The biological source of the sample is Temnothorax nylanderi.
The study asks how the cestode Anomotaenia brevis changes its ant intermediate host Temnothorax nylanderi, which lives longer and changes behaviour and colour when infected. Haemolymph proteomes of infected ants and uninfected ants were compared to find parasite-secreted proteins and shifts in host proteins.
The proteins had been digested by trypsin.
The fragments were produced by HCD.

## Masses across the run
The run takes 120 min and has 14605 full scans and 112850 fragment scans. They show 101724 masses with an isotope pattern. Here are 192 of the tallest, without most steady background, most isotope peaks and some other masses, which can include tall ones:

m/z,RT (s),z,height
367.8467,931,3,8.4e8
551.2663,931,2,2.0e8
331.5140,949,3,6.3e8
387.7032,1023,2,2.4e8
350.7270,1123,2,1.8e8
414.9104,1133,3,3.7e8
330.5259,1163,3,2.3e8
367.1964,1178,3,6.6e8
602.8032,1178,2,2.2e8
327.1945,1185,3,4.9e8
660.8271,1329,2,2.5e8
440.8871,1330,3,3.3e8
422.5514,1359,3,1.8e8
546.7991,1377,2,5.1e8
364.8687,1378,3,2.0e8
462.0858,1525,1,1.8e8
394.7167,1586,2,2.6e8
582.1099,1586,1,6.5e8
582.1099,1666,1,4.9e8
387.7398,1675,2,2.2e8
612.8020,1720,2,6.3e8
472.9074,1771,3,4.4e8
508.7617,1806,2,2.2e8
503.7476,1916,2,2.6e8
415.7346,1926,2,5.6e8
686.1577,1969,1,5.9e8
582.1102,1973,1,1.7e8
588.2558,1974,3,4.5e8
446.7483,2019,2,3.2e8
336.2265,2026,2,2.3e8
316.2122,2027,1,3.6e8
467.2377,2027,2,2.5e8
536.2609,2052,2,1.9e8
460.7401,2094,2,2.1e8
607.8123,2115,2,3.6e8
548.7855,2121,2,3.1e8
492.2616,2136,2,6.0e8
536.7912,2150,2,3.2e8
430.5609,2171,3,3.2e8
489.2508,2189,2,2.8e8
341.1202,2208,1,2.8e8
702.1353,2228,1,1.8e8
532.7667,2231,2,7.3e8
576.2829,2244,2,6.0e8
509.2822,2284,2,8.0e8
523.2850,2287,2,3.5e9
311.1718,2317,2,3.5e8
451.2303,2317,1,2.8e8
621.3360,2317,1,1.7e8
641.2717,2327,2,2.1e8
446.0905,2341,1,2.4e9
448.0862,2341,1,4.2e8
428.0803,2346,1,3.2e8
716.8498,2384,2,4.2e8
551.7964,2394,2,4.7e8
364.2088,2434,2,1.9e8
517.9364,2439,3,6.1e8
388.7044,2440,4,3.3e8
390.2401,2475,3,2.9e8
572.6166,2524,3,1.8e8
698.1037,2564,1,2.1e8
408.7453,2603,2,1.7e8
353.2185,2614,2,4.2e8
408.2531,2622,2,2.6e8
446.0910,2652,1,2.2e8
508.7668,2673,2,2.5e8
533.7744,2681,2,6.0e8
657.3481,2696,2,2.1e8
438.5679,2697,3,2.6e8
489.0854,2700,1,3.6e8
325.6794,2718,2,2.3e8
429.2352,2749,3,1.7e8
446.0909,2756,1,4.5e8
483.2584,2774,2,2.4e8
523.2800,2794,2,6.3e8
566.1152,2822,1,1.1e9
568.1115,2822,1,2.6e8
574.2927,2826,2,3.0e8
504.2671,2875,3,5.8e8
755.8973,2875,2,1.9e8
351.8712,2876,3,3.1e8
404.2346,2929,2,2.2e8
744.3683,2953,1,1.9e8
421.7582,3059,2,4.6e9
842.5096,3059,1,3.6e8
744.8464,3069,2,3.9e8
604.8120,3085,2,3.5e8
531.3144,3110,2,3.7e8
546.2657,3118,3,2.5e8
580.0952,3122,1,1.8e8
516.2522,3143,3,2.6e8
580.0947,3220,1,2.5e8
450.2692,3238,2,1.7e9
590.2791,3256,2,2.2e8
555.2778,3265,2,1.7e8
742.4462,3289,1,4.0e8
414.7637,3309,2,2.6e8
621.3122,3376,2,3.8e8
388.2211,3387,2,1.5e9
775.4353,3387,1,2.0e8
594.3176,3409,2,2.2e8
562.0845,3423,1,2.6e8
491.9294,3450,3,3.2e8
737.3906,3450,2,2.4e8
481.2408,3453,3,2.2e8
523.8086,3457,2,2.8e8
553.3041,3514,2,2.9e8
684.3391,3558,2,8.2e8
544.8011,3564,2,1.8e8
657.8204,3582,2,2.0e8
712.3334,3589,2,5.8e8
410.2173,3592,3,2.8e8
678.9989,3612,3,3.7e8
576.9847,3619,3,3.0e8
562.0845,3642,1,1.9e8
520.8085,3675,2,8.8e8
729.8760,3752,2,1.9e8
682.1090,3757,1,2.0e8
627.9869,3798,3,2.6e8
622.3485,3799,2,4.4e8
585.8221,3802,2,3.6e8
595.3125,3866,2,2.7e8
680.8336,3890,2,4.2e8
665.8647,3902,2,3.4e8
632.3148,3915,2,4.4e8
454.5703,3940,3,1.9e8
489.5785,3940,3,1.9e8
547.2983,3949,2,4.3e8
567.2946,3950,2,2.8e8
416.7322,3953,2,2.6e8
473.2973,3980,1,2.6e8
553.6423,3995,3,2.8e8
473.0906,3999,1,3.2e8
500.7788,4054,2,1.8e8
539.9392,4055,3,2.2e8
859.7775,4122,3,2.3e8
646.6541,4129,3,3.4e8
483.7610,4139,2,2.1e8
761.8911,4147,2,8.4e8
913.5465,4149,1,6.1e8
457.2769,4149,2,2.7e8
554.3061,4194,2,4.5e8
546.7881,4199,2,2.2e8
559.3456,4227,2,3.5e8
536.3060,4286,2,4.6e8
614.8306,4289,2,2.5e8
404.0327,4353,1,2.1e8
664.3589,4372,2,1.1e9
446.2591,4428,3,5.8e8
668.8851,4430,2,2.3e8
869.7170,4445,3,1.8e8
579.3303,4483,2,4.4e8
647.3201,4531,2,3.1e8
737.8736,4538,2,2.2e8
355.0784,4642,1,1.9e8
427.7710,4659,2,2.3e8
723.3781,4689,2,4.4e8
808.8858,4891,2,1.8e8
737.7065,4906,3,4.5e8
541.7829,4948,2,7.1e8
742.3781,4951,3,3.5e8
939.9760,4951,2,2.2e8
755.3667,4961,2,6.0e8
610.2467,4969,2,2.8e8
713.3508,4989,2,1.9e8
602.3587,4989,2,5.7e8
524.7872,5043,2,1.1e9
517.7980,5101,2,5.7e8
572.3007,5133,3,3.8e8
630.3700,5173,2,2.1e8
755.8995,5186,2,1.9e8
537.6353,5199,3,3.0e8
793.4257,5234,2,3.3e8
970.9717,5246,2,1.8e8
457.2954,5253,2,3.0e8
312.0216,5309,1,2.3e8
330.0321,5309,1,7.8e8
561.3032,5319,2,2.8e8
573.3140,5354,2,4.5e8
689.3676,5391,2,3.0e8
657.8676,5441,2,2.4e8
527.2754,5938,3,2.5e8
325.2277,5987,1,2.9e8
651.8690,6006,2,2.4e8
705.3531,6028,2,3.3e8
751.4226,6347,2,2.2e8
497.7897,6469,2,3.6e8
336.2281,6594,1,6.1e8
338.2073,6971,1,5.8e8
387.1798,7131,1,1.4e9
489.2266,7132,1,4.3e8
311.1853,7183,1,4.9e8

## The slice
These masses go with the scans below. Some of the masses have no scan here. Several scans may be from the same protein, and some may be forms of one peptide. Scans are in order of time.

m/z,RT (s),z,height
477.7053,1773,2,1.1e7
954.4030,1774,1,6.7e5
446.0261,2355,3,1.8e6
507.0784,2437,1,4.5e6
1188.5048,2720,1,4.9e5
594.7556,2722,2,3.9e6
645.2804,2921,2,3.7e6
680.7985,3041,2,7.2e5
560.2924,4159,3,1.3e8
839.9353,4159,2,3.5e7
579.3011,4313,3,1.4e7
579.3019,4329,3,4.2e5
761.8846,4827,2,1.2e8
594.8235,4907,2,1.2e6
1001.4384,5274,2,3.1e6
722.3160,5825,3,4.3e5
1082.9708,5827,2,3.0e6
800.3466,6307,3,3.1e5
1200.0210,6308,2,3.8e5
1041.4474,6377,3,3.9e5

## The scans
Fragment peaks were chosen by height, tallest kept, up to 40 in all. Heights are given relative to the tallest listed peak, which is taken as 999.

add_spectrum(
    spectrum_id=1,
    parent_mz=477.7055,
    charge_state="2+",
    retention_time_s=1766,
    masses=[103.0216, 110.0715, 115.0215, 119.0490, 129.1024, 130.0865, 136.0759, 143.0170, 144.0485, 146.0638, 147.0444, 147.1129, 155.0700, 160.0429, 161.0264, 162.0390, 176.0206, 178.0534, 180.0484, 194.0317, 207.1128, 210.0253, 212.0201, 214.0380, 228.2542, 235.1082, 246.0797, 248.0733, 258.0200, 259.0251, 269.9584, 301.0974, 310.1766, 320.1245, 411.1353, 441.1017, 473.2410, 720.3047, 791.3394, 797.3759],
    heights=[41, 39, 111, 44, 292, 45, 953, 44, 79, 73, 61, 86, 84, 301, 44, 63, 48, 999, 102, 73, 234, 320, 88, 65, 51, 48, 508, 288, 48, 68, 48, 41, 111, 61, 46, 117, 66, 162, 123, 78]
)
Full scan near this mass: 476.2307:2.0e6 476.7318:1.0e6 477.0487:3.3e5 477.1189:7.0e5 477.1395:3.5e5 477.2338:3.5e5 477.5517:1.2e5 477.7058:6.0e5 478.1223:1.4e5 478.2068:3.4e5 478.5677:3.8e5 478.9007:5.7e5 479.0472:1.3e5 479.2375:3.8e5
Candidates, best first:
  YASC[Carbamidomethyl]YYK 85%
Fragment assignments: 129.1024: y1-H2O, 130.0865: y1-NH3, 136.0759: immonium Y, 147.1129: y1, 207.1128: a2, 235.1082: b2, 310.1766: y2, 411.1353: internal SC[Carbamidomethyl]Y, 473.2410: y3, 720.3047: y5, 791.3394: y6

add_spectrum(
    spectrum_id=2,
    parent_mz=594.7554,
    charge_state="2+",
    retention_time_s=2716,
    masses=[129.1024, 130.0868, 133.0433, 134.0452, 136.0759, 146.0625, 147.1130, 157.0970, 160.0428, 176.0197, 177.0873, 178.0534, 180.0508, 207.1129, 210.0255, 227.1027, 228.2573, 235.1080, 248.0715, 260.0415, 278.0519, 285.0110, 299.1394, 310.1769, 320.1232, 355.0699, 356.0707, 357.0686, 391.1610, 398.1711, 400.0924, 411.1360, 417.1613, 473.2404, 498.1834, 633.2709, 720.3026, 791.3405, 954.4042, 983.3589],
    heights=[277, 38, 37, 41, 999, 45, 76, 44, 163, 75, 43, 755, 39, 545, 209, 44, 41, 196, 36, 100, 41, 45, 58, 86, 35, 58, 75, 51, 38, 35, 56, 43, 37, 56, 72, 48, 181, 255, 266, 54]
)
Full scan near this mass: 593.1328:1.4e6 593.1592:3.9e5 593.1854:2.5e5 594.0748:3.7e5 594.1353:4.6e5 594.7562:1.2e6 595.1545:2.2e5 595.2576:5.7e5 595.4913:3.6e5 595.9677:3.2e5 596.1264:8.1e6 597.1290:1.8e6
Compared with scan 1, this peptide measures about 234.10 Da heavier. Shared peaks include scan 1's y1, y2, y3, y5 and y6.
Candidates, best first:
  AYYASC[Carbamidomethyl]YYK 99%
Fragment assignments: 129.1024: y1-H2O, 130.0868: y1-NH3, 133.0433: immonium C(cam), 136.0759: immonium Y, 147.1130: y1, 207.1129: a2, 235.1080: b2, 248.0715: internal SC[Carbamidomethyl], 310.1769: y2, 398.1711: b3, 411.1360: internal SC[Carbamidomethyl]Y, 473.2404: y3, 633.2709: y4, 720.3026: y5, 791.3405: y6, 954.4042: y7

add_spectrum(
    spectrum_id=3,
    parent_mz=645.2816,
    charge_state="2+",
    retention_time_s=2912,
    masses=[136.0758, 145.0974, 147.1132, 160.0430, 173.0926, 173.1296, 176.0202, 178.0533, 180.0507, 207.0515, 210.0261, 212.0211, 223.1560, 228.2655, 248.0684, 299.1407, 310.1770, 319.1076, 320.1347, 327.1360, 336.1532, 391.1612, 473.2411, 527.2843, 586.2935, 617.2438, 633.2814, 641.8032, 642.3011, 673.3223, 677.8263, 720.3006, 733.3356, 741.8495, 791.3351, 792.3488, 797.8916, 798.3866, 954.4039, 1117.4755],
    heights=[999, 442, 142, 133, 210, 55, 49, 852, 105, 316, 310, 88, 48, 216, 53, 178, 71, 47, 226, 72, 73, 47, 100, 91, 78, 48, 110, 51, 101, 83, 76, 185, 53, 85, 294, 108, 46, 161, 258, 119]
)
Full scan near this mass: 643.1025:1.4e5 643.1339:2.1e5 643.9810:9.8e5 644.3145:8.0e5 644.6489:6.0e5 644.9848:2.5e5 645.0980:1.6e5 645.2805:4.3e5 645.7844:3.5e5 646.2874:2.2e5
Compared with scan 2, the neutral mass is about 101.05 Da heavier. The peaks in common include that scan's y1, y2, y3, y4, y5, y6 and y7. Shifted by that mass: scan 2's b2 to 336.1532 (b3 here).
Candidates, best first:
  TAYYASC[Carbamidomethyl]YYK 99%
Fragment assignments: 136.0758: immonium Y, 145.0974: a2, 147.1132: y1, 173.0926: b2, 248.0684: internal SC[Carbamidomethyl], 299.1407: internal YY-CO, 310.1770: y2, 319.1076: internal ASC[Carbamidomethyl], 327.1360: internal YY, 336.1532: b3, 473.2411: y3, 633.2814: y4, 720.3006: y5, 791.3351: y6, 954.4039: y7, 1117.4755: y8

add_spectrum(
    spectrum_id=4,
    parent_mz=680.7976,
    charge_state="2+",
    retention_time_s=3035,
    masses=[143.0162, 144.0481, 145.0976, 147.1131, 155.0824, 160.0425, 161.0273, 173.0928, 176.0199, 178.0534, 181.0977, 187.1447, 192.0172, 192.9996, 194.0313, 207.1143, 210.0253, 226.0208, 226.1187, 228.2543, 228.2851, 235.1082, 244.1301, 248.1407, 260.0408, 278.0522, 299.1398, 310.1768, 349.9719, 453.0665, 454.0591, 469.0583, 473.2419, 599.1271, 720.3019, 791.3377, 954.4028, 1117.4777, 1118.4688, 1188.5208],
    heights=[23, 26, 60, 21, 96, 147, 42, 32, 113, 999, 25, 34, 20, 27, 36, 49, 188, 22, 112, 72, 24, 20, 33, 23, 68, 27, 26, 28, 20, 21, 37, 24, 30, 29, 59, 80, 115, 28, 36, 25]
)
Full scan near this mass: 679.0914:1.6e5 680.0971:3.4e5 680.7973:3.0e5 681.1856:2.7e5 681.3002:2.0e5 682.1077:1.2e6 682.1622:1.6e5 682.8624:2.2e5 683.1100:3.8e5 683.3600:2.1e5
Relative to scan 3, this peptide measures about 71.03 Da heavier. The peaks in common include that scan's y1, y2, y3, y5, y6, y7 and y8. Shifted by that mass: scan 3's b2 to 244.1301 (b3 here).
Candidates, best first:
  ATAYYASC[Carbamidomethyl]YYK 99%
Fragment assignments: 145.0976: a2, 147.1131: y1, 155.0824: b2-H2O, 173.0928: b2, 226.1187: b3-H2O, 244.1301: b3, 310.1768: y2, 473.2419: y3, 720.3019: y5, 791.3377: y6, 954.4028: y7, 1117.4777: y8, 1188.5208: y9

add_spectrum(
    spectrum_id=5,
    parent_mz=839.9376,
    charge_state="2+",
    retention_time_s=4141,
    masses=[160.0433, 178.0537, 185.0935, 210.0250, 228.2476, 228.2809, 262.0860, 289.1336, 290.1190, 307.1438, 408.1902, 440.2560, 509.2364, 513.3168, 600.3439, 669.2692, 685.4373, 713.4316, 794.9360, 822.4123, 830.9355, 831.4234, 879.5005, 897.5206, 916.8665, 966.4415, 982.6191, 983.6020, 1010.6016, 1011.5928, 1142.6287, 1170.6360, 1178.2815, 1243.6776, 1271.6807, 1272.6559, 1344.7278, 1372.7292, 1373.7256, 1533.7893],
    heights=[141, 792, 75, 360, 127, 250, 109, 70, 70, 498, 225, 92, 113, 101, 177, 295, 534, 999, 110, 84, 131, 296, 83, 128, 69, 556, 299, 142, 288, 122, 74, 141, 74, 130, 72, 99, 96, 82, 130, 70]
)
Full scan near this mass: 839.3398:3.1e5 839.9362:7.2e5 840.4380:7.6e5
Candidates, best first:
  RVSGISIPSIC[Carbamidomethyl]TTC[Carbamidomethyl]K 99%
Fragment assignments: 185.0935: internal PS, 262.0860: internal C[Carbamidomethyl]T, 289.1336: y2-H2O, 290.1190: y2-NH3, 307.1438: y2, 408.1902: y3, 440.2560: b9-H2O(2+), 509.2364: y4, 513.3168: b5, 600.3439: b6, 669.2692: y5, 685.4373: a7, 713.4316: b7, 830.9355: parent-H2O(2+), 831.4234: parent-NH3(2+), 879.5005: b9-H2O, 897.5206: b9, 966.4415: y8, 1010.6016: b10, 1170.6360: b11, 1243.6776: a12, 1271.6807: b12, 1344.7278: a13, 1372.7292: b13, 1373.7256: b13 M+1

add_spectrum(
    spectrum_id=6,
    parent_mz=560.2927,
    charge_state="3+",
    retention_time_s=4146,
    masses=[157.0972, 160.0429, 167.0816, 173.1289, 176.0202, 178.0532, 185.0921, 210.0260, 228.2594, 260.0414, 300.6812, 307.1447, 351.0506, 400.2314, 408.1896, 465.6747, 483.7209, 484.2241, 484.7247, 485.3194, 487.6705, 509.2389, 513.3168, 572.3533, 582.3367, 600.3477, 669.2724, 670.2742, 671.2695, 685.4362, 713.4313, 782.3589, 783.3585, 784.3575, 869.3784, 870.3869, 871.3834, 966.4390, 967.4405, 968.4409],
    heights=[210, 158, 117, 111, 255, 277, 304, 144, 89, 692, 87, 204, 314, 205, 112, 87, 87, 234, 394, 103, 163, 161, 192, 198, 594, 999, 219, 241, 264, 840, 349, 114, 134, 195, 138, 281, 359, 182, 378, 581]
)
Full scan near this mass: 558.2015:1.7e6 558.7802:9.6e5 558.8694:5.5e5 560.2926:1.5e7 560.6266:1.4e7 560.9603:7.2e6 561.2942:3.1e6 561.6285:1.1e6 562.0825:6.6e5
The same neutral mass as scan 5, at another charge and at about the same time. Recurring here: scan 5's b5, b6, b7, y2, y3, y4, y5 and y8.
Candidates, best first:
  RVSGISIPSIC[Carbamidomethyl]TTC[Carbamidomethyl]K 99%
Fragment assignments: 300.6812: b6(2+), 307.1447: y2, 400.2314: b4, 408.1896: y3, 483.7209: y8(2+), 485.3194: a5, 509.2389: y4, 513.3168: b5, 572.3533: a6, 582.3367: b6-H2O, 600.3477: b6, 669.2724: y5, 685.4362: a7, 713.4313: b7, 782.3589: y6, 869.3784: y7, 966.4390: y8

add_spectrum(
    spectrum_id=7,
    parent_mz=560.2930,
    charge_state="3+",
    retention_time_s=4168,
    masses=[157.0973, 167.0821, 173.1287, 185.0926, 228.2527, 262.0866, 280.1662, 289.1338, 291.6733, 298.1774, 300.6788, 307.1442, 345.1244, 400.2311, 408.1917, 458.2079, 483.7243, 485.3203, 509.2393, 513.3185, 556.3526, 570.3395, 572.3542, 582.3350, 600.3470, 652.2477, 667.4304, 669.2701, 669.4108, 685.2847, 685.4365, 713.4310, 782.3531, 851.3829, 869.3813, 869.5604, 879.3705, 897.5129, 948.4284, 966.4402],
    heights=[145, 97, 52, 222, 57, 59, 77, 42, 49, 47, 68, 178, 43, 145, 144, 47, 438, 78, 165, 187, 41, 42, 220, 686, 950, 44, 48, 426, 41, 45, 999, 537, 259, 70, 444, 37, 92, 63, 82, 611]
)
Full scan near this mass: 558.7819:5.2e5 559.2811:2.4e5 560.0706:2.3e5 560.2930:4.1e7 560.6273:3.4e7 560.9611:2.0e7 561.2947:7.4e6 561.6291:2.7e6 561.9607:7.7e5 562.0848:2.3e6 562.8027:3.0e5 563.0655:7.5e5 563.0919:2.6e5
Same precursor as scan 6 and at about the same time. Shared peaks include that scan's y2, y3, y4, y5, y6, y7, y8 and y8(2+).
Candidates, best first:
  RVSGISIPSIC[Carbamidomethyl]TTC[Carbamidomethyl]K 99%
Fragment assignments: 157.0973: internal PS-CO, 167.0821: internal PS-H2O, 185.0926: internal PS, 262.0866: internal C[Carbamidomethyl]T, 280.1662: internal SIP-H2O, 289.1338: y2-H2O, 291.6733: b6-H2O(2+), 298.1774: internal SIP, 300.6788: b6(2+), 307.1442: y2, 400.2311: b4, 408.1917: y3, 458.2079: internal PSIC[Carbamidomethyl], 483.7243: y8(2+), 485.3203: a5, 509.2393: y4, 513.3185: b5, 572.3542: a6, 582.3350: b6-H2O, 600.3470: b6, 652.2477: y5-NH3, 669.2701: y5, 685.4365: a7, 713.4310: b7, 782.3531: y6, 851.3829: y7-H2O, 869.3813: y7, 897.5129: b9, 948.4284: y8-H2O, 966.4402: y8

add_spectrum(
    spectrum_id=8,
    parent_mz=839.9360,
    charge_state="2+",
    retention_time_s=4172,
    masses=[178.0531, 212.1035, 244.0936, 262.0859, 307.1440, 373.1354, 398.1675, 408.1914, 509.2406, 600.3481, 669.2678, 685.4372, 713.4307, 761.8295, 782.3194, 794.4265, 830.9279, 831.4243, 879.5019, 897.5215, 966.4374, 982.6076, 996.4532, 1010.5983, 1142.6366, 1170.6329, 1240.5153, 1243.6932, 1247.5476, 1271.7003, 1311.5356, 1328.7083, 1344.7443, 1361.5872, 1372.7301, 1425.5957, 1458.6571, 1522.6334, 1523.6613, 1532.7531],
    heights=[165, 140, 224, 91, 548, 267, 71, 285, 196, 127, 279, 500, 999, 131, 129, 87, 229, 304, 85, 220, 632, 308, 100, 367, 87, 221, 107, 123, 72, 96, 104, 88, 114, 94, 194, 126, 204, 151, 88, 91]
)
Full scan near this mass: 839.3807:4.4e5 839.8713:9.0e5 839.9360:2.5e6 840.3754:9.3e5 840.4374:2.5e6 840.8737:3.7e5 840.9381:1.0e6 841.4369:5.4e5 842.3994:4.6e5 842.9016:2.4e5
Same neutral mass as scan 7, at another charge and at about the same time. Shared peaks include that scan's b6, b7, b9, y2, y3, y4, y5 and y8.
Candidates, best first:
  RVSGISIPSIC[Carbamidomethyl]TTC[Carbamidomethyl]K 99%
Fragment assignments: 262.0859: internal C[Carbamidomethyl]T, 307.1440: y2, 408.1914: y3, 509.2406: y4, 600.3481: b6, 669.2678: y5, 685.4372: a7, 713.4307: b7, 830.9279: parent-H2O(2+), 831.4243: parent-NH3(2+), 879.5019: b9-H2O, 897.5215: b9, 966.4374: y8, 982.6076: a10, 1010.5983: b10, 1142.6366: a11, 1170.6329: b11, 1372.7301: b13, 1532.7531: b14

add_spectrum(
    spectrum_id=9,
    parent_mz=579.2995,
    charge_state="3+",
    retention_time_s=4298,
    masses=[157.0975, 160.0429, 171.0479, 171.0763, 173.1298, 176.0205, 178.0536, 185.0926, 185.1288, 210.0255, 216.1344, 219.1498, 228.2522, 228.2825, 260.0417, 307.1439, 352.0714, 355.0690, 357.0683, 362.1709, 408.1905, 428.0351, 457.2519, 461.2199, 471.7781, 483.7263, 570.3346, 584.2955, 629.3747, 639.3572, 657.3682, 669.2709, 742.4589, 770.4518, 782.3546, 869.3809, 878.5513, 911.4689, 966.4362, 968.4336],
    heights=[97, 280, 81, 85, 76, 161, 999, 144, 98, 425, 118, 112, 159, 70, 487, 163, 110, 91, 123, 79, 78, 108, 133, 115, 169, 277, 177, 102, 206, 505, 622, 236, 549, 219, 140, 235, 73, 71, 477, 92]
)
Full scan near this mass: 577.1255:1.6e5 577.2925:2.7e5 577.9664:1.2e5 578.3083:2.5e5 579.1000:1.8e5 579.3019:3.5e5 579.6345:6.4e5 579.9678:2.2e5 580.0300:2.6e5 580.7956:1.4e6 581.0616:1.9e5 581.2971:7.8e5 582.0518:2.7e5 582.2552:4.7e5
Compared with scan 5, the neutral mass is about 57.02 Da heavier. Shared peaks include scan 5's y2, y3, y5 and y8. Shifted by that mass: that scan's b5 to 570.3346, b6 to 657.3682, b7 to 770.4518.
Candidates, best first:
  [Carbamidomethyl]-RVSGISIPSIC[Carbamidomethyl]TTC[Carbamidomethyl]K 70%
Fragment assignments: 307.1439: y2, 408.1905: y3, 457.2519: b4, 483.7263: y8(2+), 570.3346: b5, 629.3747: a6, 639.3572: b6-H2O, 657.3682: b6, 669.2709: y5, 742.4589: a7, 770.4518: b7, 782.3546: y6, 869.3809: y7, 966.4362: y8

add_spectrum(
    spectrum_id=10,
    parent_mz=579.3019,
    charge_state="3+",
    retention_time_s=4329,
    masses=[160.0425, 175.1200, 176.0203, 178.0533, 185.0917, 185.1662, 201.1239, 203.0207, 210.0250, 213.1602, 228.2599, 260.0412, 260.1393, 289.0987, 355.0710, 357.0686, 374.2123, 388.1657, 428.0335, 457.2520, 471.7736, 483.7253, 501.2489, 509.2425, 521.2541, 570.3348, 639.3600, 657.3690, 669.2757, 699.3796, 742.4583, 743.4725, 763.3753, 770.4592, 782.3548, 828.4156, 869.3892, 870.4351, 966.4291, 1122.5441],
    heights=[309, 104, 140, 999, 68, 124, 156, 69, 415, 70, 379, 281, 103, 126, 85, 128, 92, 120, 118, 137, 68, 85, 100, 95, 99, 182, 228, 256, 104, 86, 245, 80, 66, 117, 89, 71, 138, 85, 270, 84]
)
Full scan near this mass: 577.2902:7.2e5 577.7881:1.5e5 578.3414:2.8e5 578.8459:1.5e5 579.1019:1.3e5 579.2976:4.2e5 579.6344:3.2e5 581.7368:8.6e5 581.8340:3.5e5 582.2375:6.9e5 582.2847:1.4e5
Compared with scan 5, this peptide measures about 57.02 Da heavier. Shared peaks include that scan's y4, y5 and y8. Shifted by that mass: scan 5's b5 to 570.3348, b6 to 657.3690, b7 to 770.4592.
Candidates, best first:
  [Carbamidomethyl]-RVSGISIPSIC[Carbamidomethyl]TTC[Carbamidomethyl]K 65%
Fragment assignments: 457.2520: b4, 483.7253: y8(2+), 509.2425: y4, 570.3348: b5, 639.3600: b6-H2O, 657.3690: b6, 669.2757: y5, 742.4583: a7, 770.4592: b7, 782.3548: y6, 869.3892: y7, 966.4291: y8

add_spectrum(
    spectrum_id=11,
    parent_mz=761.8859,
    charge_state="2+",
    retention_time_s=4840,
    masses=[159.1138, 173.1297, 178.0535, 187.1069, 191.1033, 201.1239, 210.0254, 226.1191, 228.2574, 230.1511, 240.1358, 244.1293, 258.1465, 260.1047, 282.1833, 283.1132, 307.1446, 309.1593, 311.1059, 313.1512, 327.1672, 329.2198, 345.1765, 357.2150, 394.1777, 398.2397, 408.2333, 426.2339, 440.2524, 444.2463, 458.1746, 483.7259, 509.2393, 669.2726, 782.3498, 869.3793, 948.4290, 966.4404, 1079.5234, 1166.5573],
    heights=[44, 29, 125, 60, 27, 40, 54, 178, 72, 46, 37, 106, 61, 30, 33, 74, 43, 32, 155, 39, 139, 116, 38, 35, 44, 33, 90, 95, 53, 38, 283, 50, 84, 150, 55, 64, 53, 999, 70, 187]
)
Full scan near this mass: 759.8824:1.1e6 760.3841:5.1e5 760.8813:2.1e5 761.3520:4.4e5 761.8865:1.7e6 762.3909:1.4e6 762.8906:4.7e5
Relative to scan 6, this peptide measures about 156.10 Da lighter. The peaks in common include that scan's y2, y4, y5, y6, y7, y8 and y8(2+). Moved by the same mass: scan 6's b4 to 244.1293 (b3 here), b5 to 357.2150 (b4 here), b6 to 444.2463 (b5 here).
Candidates, best first:
  VSGISIPSIC[Carbamidomethyl]TTC[Carbamidomethyl]K 99%
Fragment assignments: 159.1138: a2, 173.1297: internal IS-CO, 187.1069: b2, 201.1239: internal IS, 226.1191: b3-H2O, 240.1358: internal SGI-H2O, 244.1293: b3, 258.1465: internal SGI, 307.1446: y2, 329.2198: a4, 345.1765: internal SGIS, 357.2150: b4, 426.2339: b5-H2O, 444.2463: b5, 483.7259: y8(2+), 509.2393: y4, 669.2726: y5, 782.3498: y6, 869.3793: y7, 948.4290: y8-H2O, 966.4404: y8, 1079.5234: y9, 1166.5573: y10

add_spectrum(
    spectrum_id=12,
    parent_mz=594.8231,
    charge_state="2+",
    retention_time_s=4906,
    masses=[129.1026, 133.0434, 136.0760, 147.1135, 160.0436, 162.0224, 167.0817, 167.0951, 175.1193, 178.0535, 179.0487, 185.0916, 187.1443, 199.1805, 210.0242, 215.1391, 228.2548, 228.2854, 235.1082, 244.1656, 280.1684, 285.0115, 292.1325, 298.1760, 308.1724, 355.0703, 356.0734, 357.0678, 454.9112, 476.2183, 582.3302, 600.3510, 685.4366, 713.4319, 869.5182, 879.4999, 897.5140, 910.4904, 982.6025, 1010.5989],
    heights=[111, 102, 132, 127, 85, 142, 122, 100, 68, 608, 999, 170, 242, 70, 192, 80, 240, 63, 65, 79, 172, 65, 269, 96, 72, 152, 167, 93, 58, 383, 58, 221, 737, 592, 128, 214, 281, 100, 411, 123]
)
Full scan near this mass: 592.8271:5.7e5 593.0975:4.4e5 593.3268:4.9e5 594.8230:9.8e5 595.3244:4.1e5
Relative to scan 6, this peptide measures about 490.22 Da lighter. Shared peaks include that scan's b6 and b7. Moved by the same mass: that scan's y5 to 179.0487 (y1 here), y6 to 292.1325 (y2 here), y8 to 476.2183 (y4 here).
Candidates, best first:
  RVSGISIPSIC[Carbamidomethyl] 80%
Fragment assignments: 133.0434: immonium C(cam), 179.0487: y1, 280.1684: internal SIP-H2O, 292.1325: y2, 298.1760: internal SIP, 476.2183: y4, 600.3510: b6, 685.4366: a7, 713.4319: b7, 869.5182: a9, 879.4999: b9-H2O, 897.5140: b9, 982.6025: a10, 1010.5989: b10

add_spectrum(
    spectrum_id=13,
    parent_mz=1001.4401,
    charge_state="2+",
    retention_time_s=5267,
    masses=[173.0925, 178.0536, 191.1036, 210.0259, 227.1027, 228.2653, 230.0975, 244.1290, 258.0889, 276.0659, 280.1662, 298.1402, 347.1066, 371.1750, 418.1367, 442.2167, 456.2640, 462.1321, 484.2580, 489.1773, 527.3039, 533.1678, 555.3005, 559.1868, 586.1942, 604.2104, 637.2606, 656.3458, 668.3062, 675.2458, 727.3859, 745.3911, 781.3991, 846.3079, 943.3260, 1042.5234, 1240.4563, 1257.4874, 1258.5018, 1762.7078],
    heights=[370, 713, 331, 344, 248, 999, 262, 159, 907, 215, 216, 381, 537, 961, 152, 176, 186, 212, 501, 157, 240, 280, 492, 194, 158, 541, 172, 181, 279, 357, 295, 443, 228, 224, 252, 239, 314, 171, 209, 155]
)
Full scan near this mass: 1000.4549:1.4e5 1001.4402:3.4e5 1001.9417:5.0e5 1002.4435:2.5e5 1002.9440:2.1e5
Candidates, best first:
  DAC[Carbamidomethyl]DAAANGNPEAPC[Carbamidomethyl]LLATA 90%
Fragment assignments: 173.0925: y2-H2O, 191.1036: y2, 244.1290: y3-H2O, 298.1402: internal PEA, 347.1066: b3, 371.1750: internal PC[Carbamidomethyl]L, 442.2167: internal APC[Carbamidomethyl]L, 462.1321: b4, 484.2580: internal PC[Carbamidomethyl]LL, 533.1678: b5, 555.3005: internal PC[Carbamidomethyl]LLA, 586.1942: b6-H2O, 604.2104: b6, 656.3458: internal PC[Carbamidomethyl]LLAT, 668.3062: internal PEAPC[Carbamidomethyl]L, 675.2458: b7, 727.3859: y7-H2O, 745.3911: y7, 846.3079: b9, 943.3260: b10-NH3, 1042.5234: y10, 1240.4563: b13-NH3, 1257.4874: b13, 1258.5018: b13 M+1

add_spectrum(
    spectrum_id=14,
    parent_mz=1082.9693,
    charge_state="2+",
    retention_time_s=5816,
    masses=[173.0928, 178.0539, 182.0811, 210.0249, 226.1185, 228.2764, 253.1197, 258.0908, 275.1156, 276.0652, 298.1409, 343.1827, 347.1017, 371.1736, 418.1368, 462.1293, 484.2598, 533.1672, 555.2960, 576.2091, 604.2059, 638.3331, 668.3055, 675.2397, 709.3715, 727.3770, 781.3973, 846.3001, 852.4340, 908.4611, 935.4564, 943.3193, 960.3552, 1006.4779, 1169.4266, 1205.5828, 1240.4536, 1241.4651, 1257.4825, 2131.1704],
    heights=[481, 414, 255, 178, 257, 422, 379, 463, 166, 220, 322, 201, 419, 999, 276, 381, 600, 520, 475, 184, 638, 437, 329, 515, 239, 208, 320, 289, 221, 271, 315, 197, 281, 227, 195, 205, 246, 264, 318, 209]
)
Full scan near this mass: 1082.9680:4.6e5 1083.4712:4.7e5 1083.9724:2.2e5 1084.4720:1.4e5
Compared with scan 13, the neutral mass is about 163.06 Da heavier. Shared peaks include that scan's b3, b4, b5, b6, b7, b9 and b13. Shifted by that mass: that scan's y7 to 908.4611 (y8 here), y10 to 1205.5828 (y11 here).
Candidates, best first:
  DAC[Carbamidomethyl]DAAANGNPEAPC[Carbamidomethyl]LLATAY 99%
Fragment assignments: 182.0811: y1, 253.1197: y2, 298.1409: internal PEA, 347.1017: b3, 371.1736: internal PC[Carbamidomethyl]L, 418.1368: internal AC[Carbamidomethyl]DA, 462.1293: b4, 484.2598: internal PC[Carbamidomethyl]LL, 533.1672: b5, 555.2960: internal PC[Carbamidomethyl]LLA, 576.2091: a6, 604.2059: b6, 668.3055: internal PEAPC[Carbamidomethyl]L, 675.2397: b7, 846.3001: b9, 908.4611: y8, 943.3193: b10-NH3, 960.3552: b10, 1169.4266: b12-NH3, 1205.5828: y11, 1240.4536: b13-NH3, 1241.4651: b13-NH3 M+1, 1257.4825: b13

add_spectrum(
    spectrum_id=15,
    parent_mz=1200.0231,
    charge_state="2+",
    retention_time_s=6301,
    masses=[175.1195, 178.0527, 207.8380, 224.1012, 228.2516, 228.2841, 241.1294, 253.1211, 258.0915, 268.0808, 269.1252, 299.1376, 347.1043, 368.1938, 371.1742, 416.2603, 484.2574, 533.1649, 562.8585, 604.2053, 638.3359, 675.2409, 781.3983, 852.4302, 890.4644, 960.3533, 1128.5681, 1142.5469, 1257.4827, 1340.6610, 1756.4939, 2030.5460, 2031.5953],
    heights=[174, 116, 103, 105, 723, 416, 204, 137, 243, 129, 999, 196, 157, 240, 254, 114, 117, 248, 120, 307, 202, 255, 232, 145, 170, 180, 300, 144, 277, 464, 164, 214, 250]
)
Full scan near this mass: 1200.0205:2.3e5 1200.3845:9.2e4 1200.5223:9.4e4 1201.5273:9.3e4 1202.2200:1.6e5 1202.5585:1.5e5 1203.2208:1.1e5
Against scan 14, the neutral mass is about 234.11 Da heavier. The peaks in common include that scan's b3, b5, b6, b7, b10 and b13. Shifted by that mass: that scan's y8 to 1142.5469 (y10 here).
Candidates, best first:
  DAC[Carbamidomethyl]DAAANGNPEAPC[Carbamidomethyl]LLATAYYA 90%
Fragment assignments: 253.1211: y2, 269.1252: internal GNP, 347.1043: b3, 371.1742: internal PC[Carbamidomethyl]L, 484.2574: internal PC[Carbamidomethyl]LL, 533.1649: b5, 604.2053: b6, 675.2409: b7, 960.3533: b10, 1142.5469: y10, 1257.4827: b13

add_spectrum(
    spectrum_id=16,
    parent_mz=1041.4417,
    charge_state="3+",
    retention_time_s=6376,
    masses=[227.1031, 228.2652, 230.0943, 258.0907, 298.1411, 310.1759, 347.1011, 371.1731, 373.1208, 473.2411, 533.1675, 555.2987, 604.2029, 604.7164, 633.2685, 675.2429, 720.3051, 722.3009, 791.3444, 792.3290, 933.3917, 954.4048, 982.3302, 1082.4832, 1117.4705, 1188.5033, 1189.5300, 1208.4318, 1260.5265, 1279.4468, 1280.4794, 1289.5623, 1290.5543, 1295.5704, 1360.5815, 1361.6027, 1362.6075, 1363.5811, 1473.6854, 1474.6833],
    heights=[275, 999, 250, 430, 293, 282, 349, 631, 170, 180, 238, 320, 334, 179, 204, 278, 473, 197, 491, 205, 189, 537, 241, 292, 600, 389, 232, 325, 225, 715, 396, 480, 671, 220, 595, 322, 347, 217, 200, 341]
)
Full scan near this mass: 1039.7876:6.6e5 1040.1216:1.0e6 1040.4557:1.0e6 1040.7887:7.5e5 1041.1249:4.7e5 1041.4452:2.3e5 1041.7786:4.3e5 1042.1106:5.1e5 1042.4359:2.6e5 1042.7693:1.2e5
Against scan 15, the neutral mass is about 723.27 Da heavier. Shared peaks include scan 15's b3, b5, b6 and b7.
Candidates, best first:
  DAC[Carbamidomethyl]DAAANGNPEAPC[Carbamidomethyl]LLATAYYASC[Carbamidomethyl]YYK plus a sodium ion in place of a proton (+21.982 Da), site not determined 90%
Fragment assignments: 230.0943: internal PC[Carbamidomethyl]-CO, 258.0907: internal PC[Carbamidomethyl], 310.1759: y2, 347.1011: b3, 371.1731: internal PC[Carbamidomethyl]L, 473.2411: y3, 533.1675: b5, 555.2987: internal PC[Carbamidomethyl]LLA, 604.2029: b6, 633.2685: y4, 675.2429: b7, 720.3051: y5, 791.3444: y6, 954.4048: y7, 1117.4705: y8, 1188.5033: y9, 1208.4318: b12, 1279.4468: b13, 1289.5623: y10, 1290.5543: y10 M+1, 1295.5704: y23(2+), 1360.5815: y11, 1473.6854: y12, 1474.6833: y12 M+1

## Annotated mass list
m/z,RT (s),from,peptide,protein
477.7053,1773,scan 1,YASC[Carbamidomethyl]YYK,Apolipophorins (A0A4S2KSG0)
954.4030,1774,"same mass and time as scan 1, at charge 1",YASC[Carbamidomethyl]YYK,Apolipophorins (A0A4S2KSG0)
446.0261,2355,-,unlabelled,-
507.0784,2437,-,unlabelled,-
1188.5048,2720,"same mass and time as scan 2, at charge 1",AYYASC[Carbamidomethyl]YYK,Apolipophorins (A0A4S2KSG0)
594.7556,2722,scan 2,AYYASC[Carbamidomethyl]YYK,Apolipophorins (A0A4S2KSG0)
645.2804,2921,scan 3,TAYYASC[Carbamidomethyl]YYK,Apolipophorins (A0A4S2KSG0)
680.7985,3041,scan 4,ATAYYASC[Carbamidomethyl]YYK,Apolipophorins (A0A4S2KSG0)
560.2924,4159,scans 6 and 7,RVSGISIPSIC[Carbamidomethyl]TTC[Carbamidomethyl]K,Apolipophorins (A0A4S2KSG0)
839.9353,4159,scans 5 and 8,RVSGISIPSIC[Carbamidomethyl]TTC[Carbamidomethyl]K,Apolipophorins (A0A4S2KSG0)
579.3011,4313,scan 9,[Carbamidomethyl]-RVSGISIPSIC[Carbamidomethyl]TTC[Carbamidomethyl]K (uncertain),"Apolipophorins (A0A4S2KSG0), if the peptide is right"
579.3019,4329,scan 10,[Carbamidomethyl]-RVSGISIPSIC[Carbamidomethyl]TTC[Carbamidomethyl]K (uncertain),"Apolipophorins (A0A4S2KSG0), if the peptide is right"
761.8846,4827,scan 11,VSGISIPSIC[Carbamidomethyl]TTC[Carbamidomethyl]K,Apolipophorins (A0A4S2KSG0)
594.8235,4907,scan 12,RVSGISIPSIC[Carbamidomethyl] (uncertain),"Apolipophorins (A0A4S2KSG0), if the peptide is right"
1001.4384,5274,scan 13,DAC[Carbamidomethyl]DAAANGNPEAPC[Carbamidomethyl]LLATA,Apolipophorins (A0A4S2KSG0)
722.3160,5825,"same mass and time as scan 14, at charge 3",DAC[Carbamidomethyl]DAAANGNPEAPC[Carbamidomethyl]LLATAY,Apolipophorins (A0A4S2KSG0)
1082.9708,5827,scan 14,DAC[Carbamidomethyl]DAAANGNPEAPC[Carbamidomethyl]LLATAY,Apolipophorins (A0A4S2KSG0)
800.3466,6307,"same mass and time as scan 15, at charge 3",DAC[Carbamidomethyl]DAAANGNPEAPC[Carbamidomethyl]LLATAYYA,Apolipophorins (A0A4S2KSG0)
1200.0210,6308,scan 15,DAC[Carbamidomethyl]DAAANGNPEAPC[Carbamidomethyl]LLATAYYA,Apolipophorins (A0A4S2KSG0)
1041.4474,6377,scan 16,DAC[Carbamidomethyl]DAAANGNPEAPC[Carbamidomethyl]LLATAYYASC[Carbamidomethyl]YYK + a sodium ion in place of a proton (+21.982 Da) (site open),Apolipophorins (A0A4S2KSG0)

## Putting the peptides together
- Scans 1, 2, 3, 4, 5, 6, 7, 8, 11, 13, 14, 15 and 16: 10 peptides of Apolipophorins (DBV15_00558, A0A4S2KSG0, Temnothorax longispinosus). These scans cover residues 3068-3110 of its 3437 residues. Scans 9, 10 and 12 may belong here too.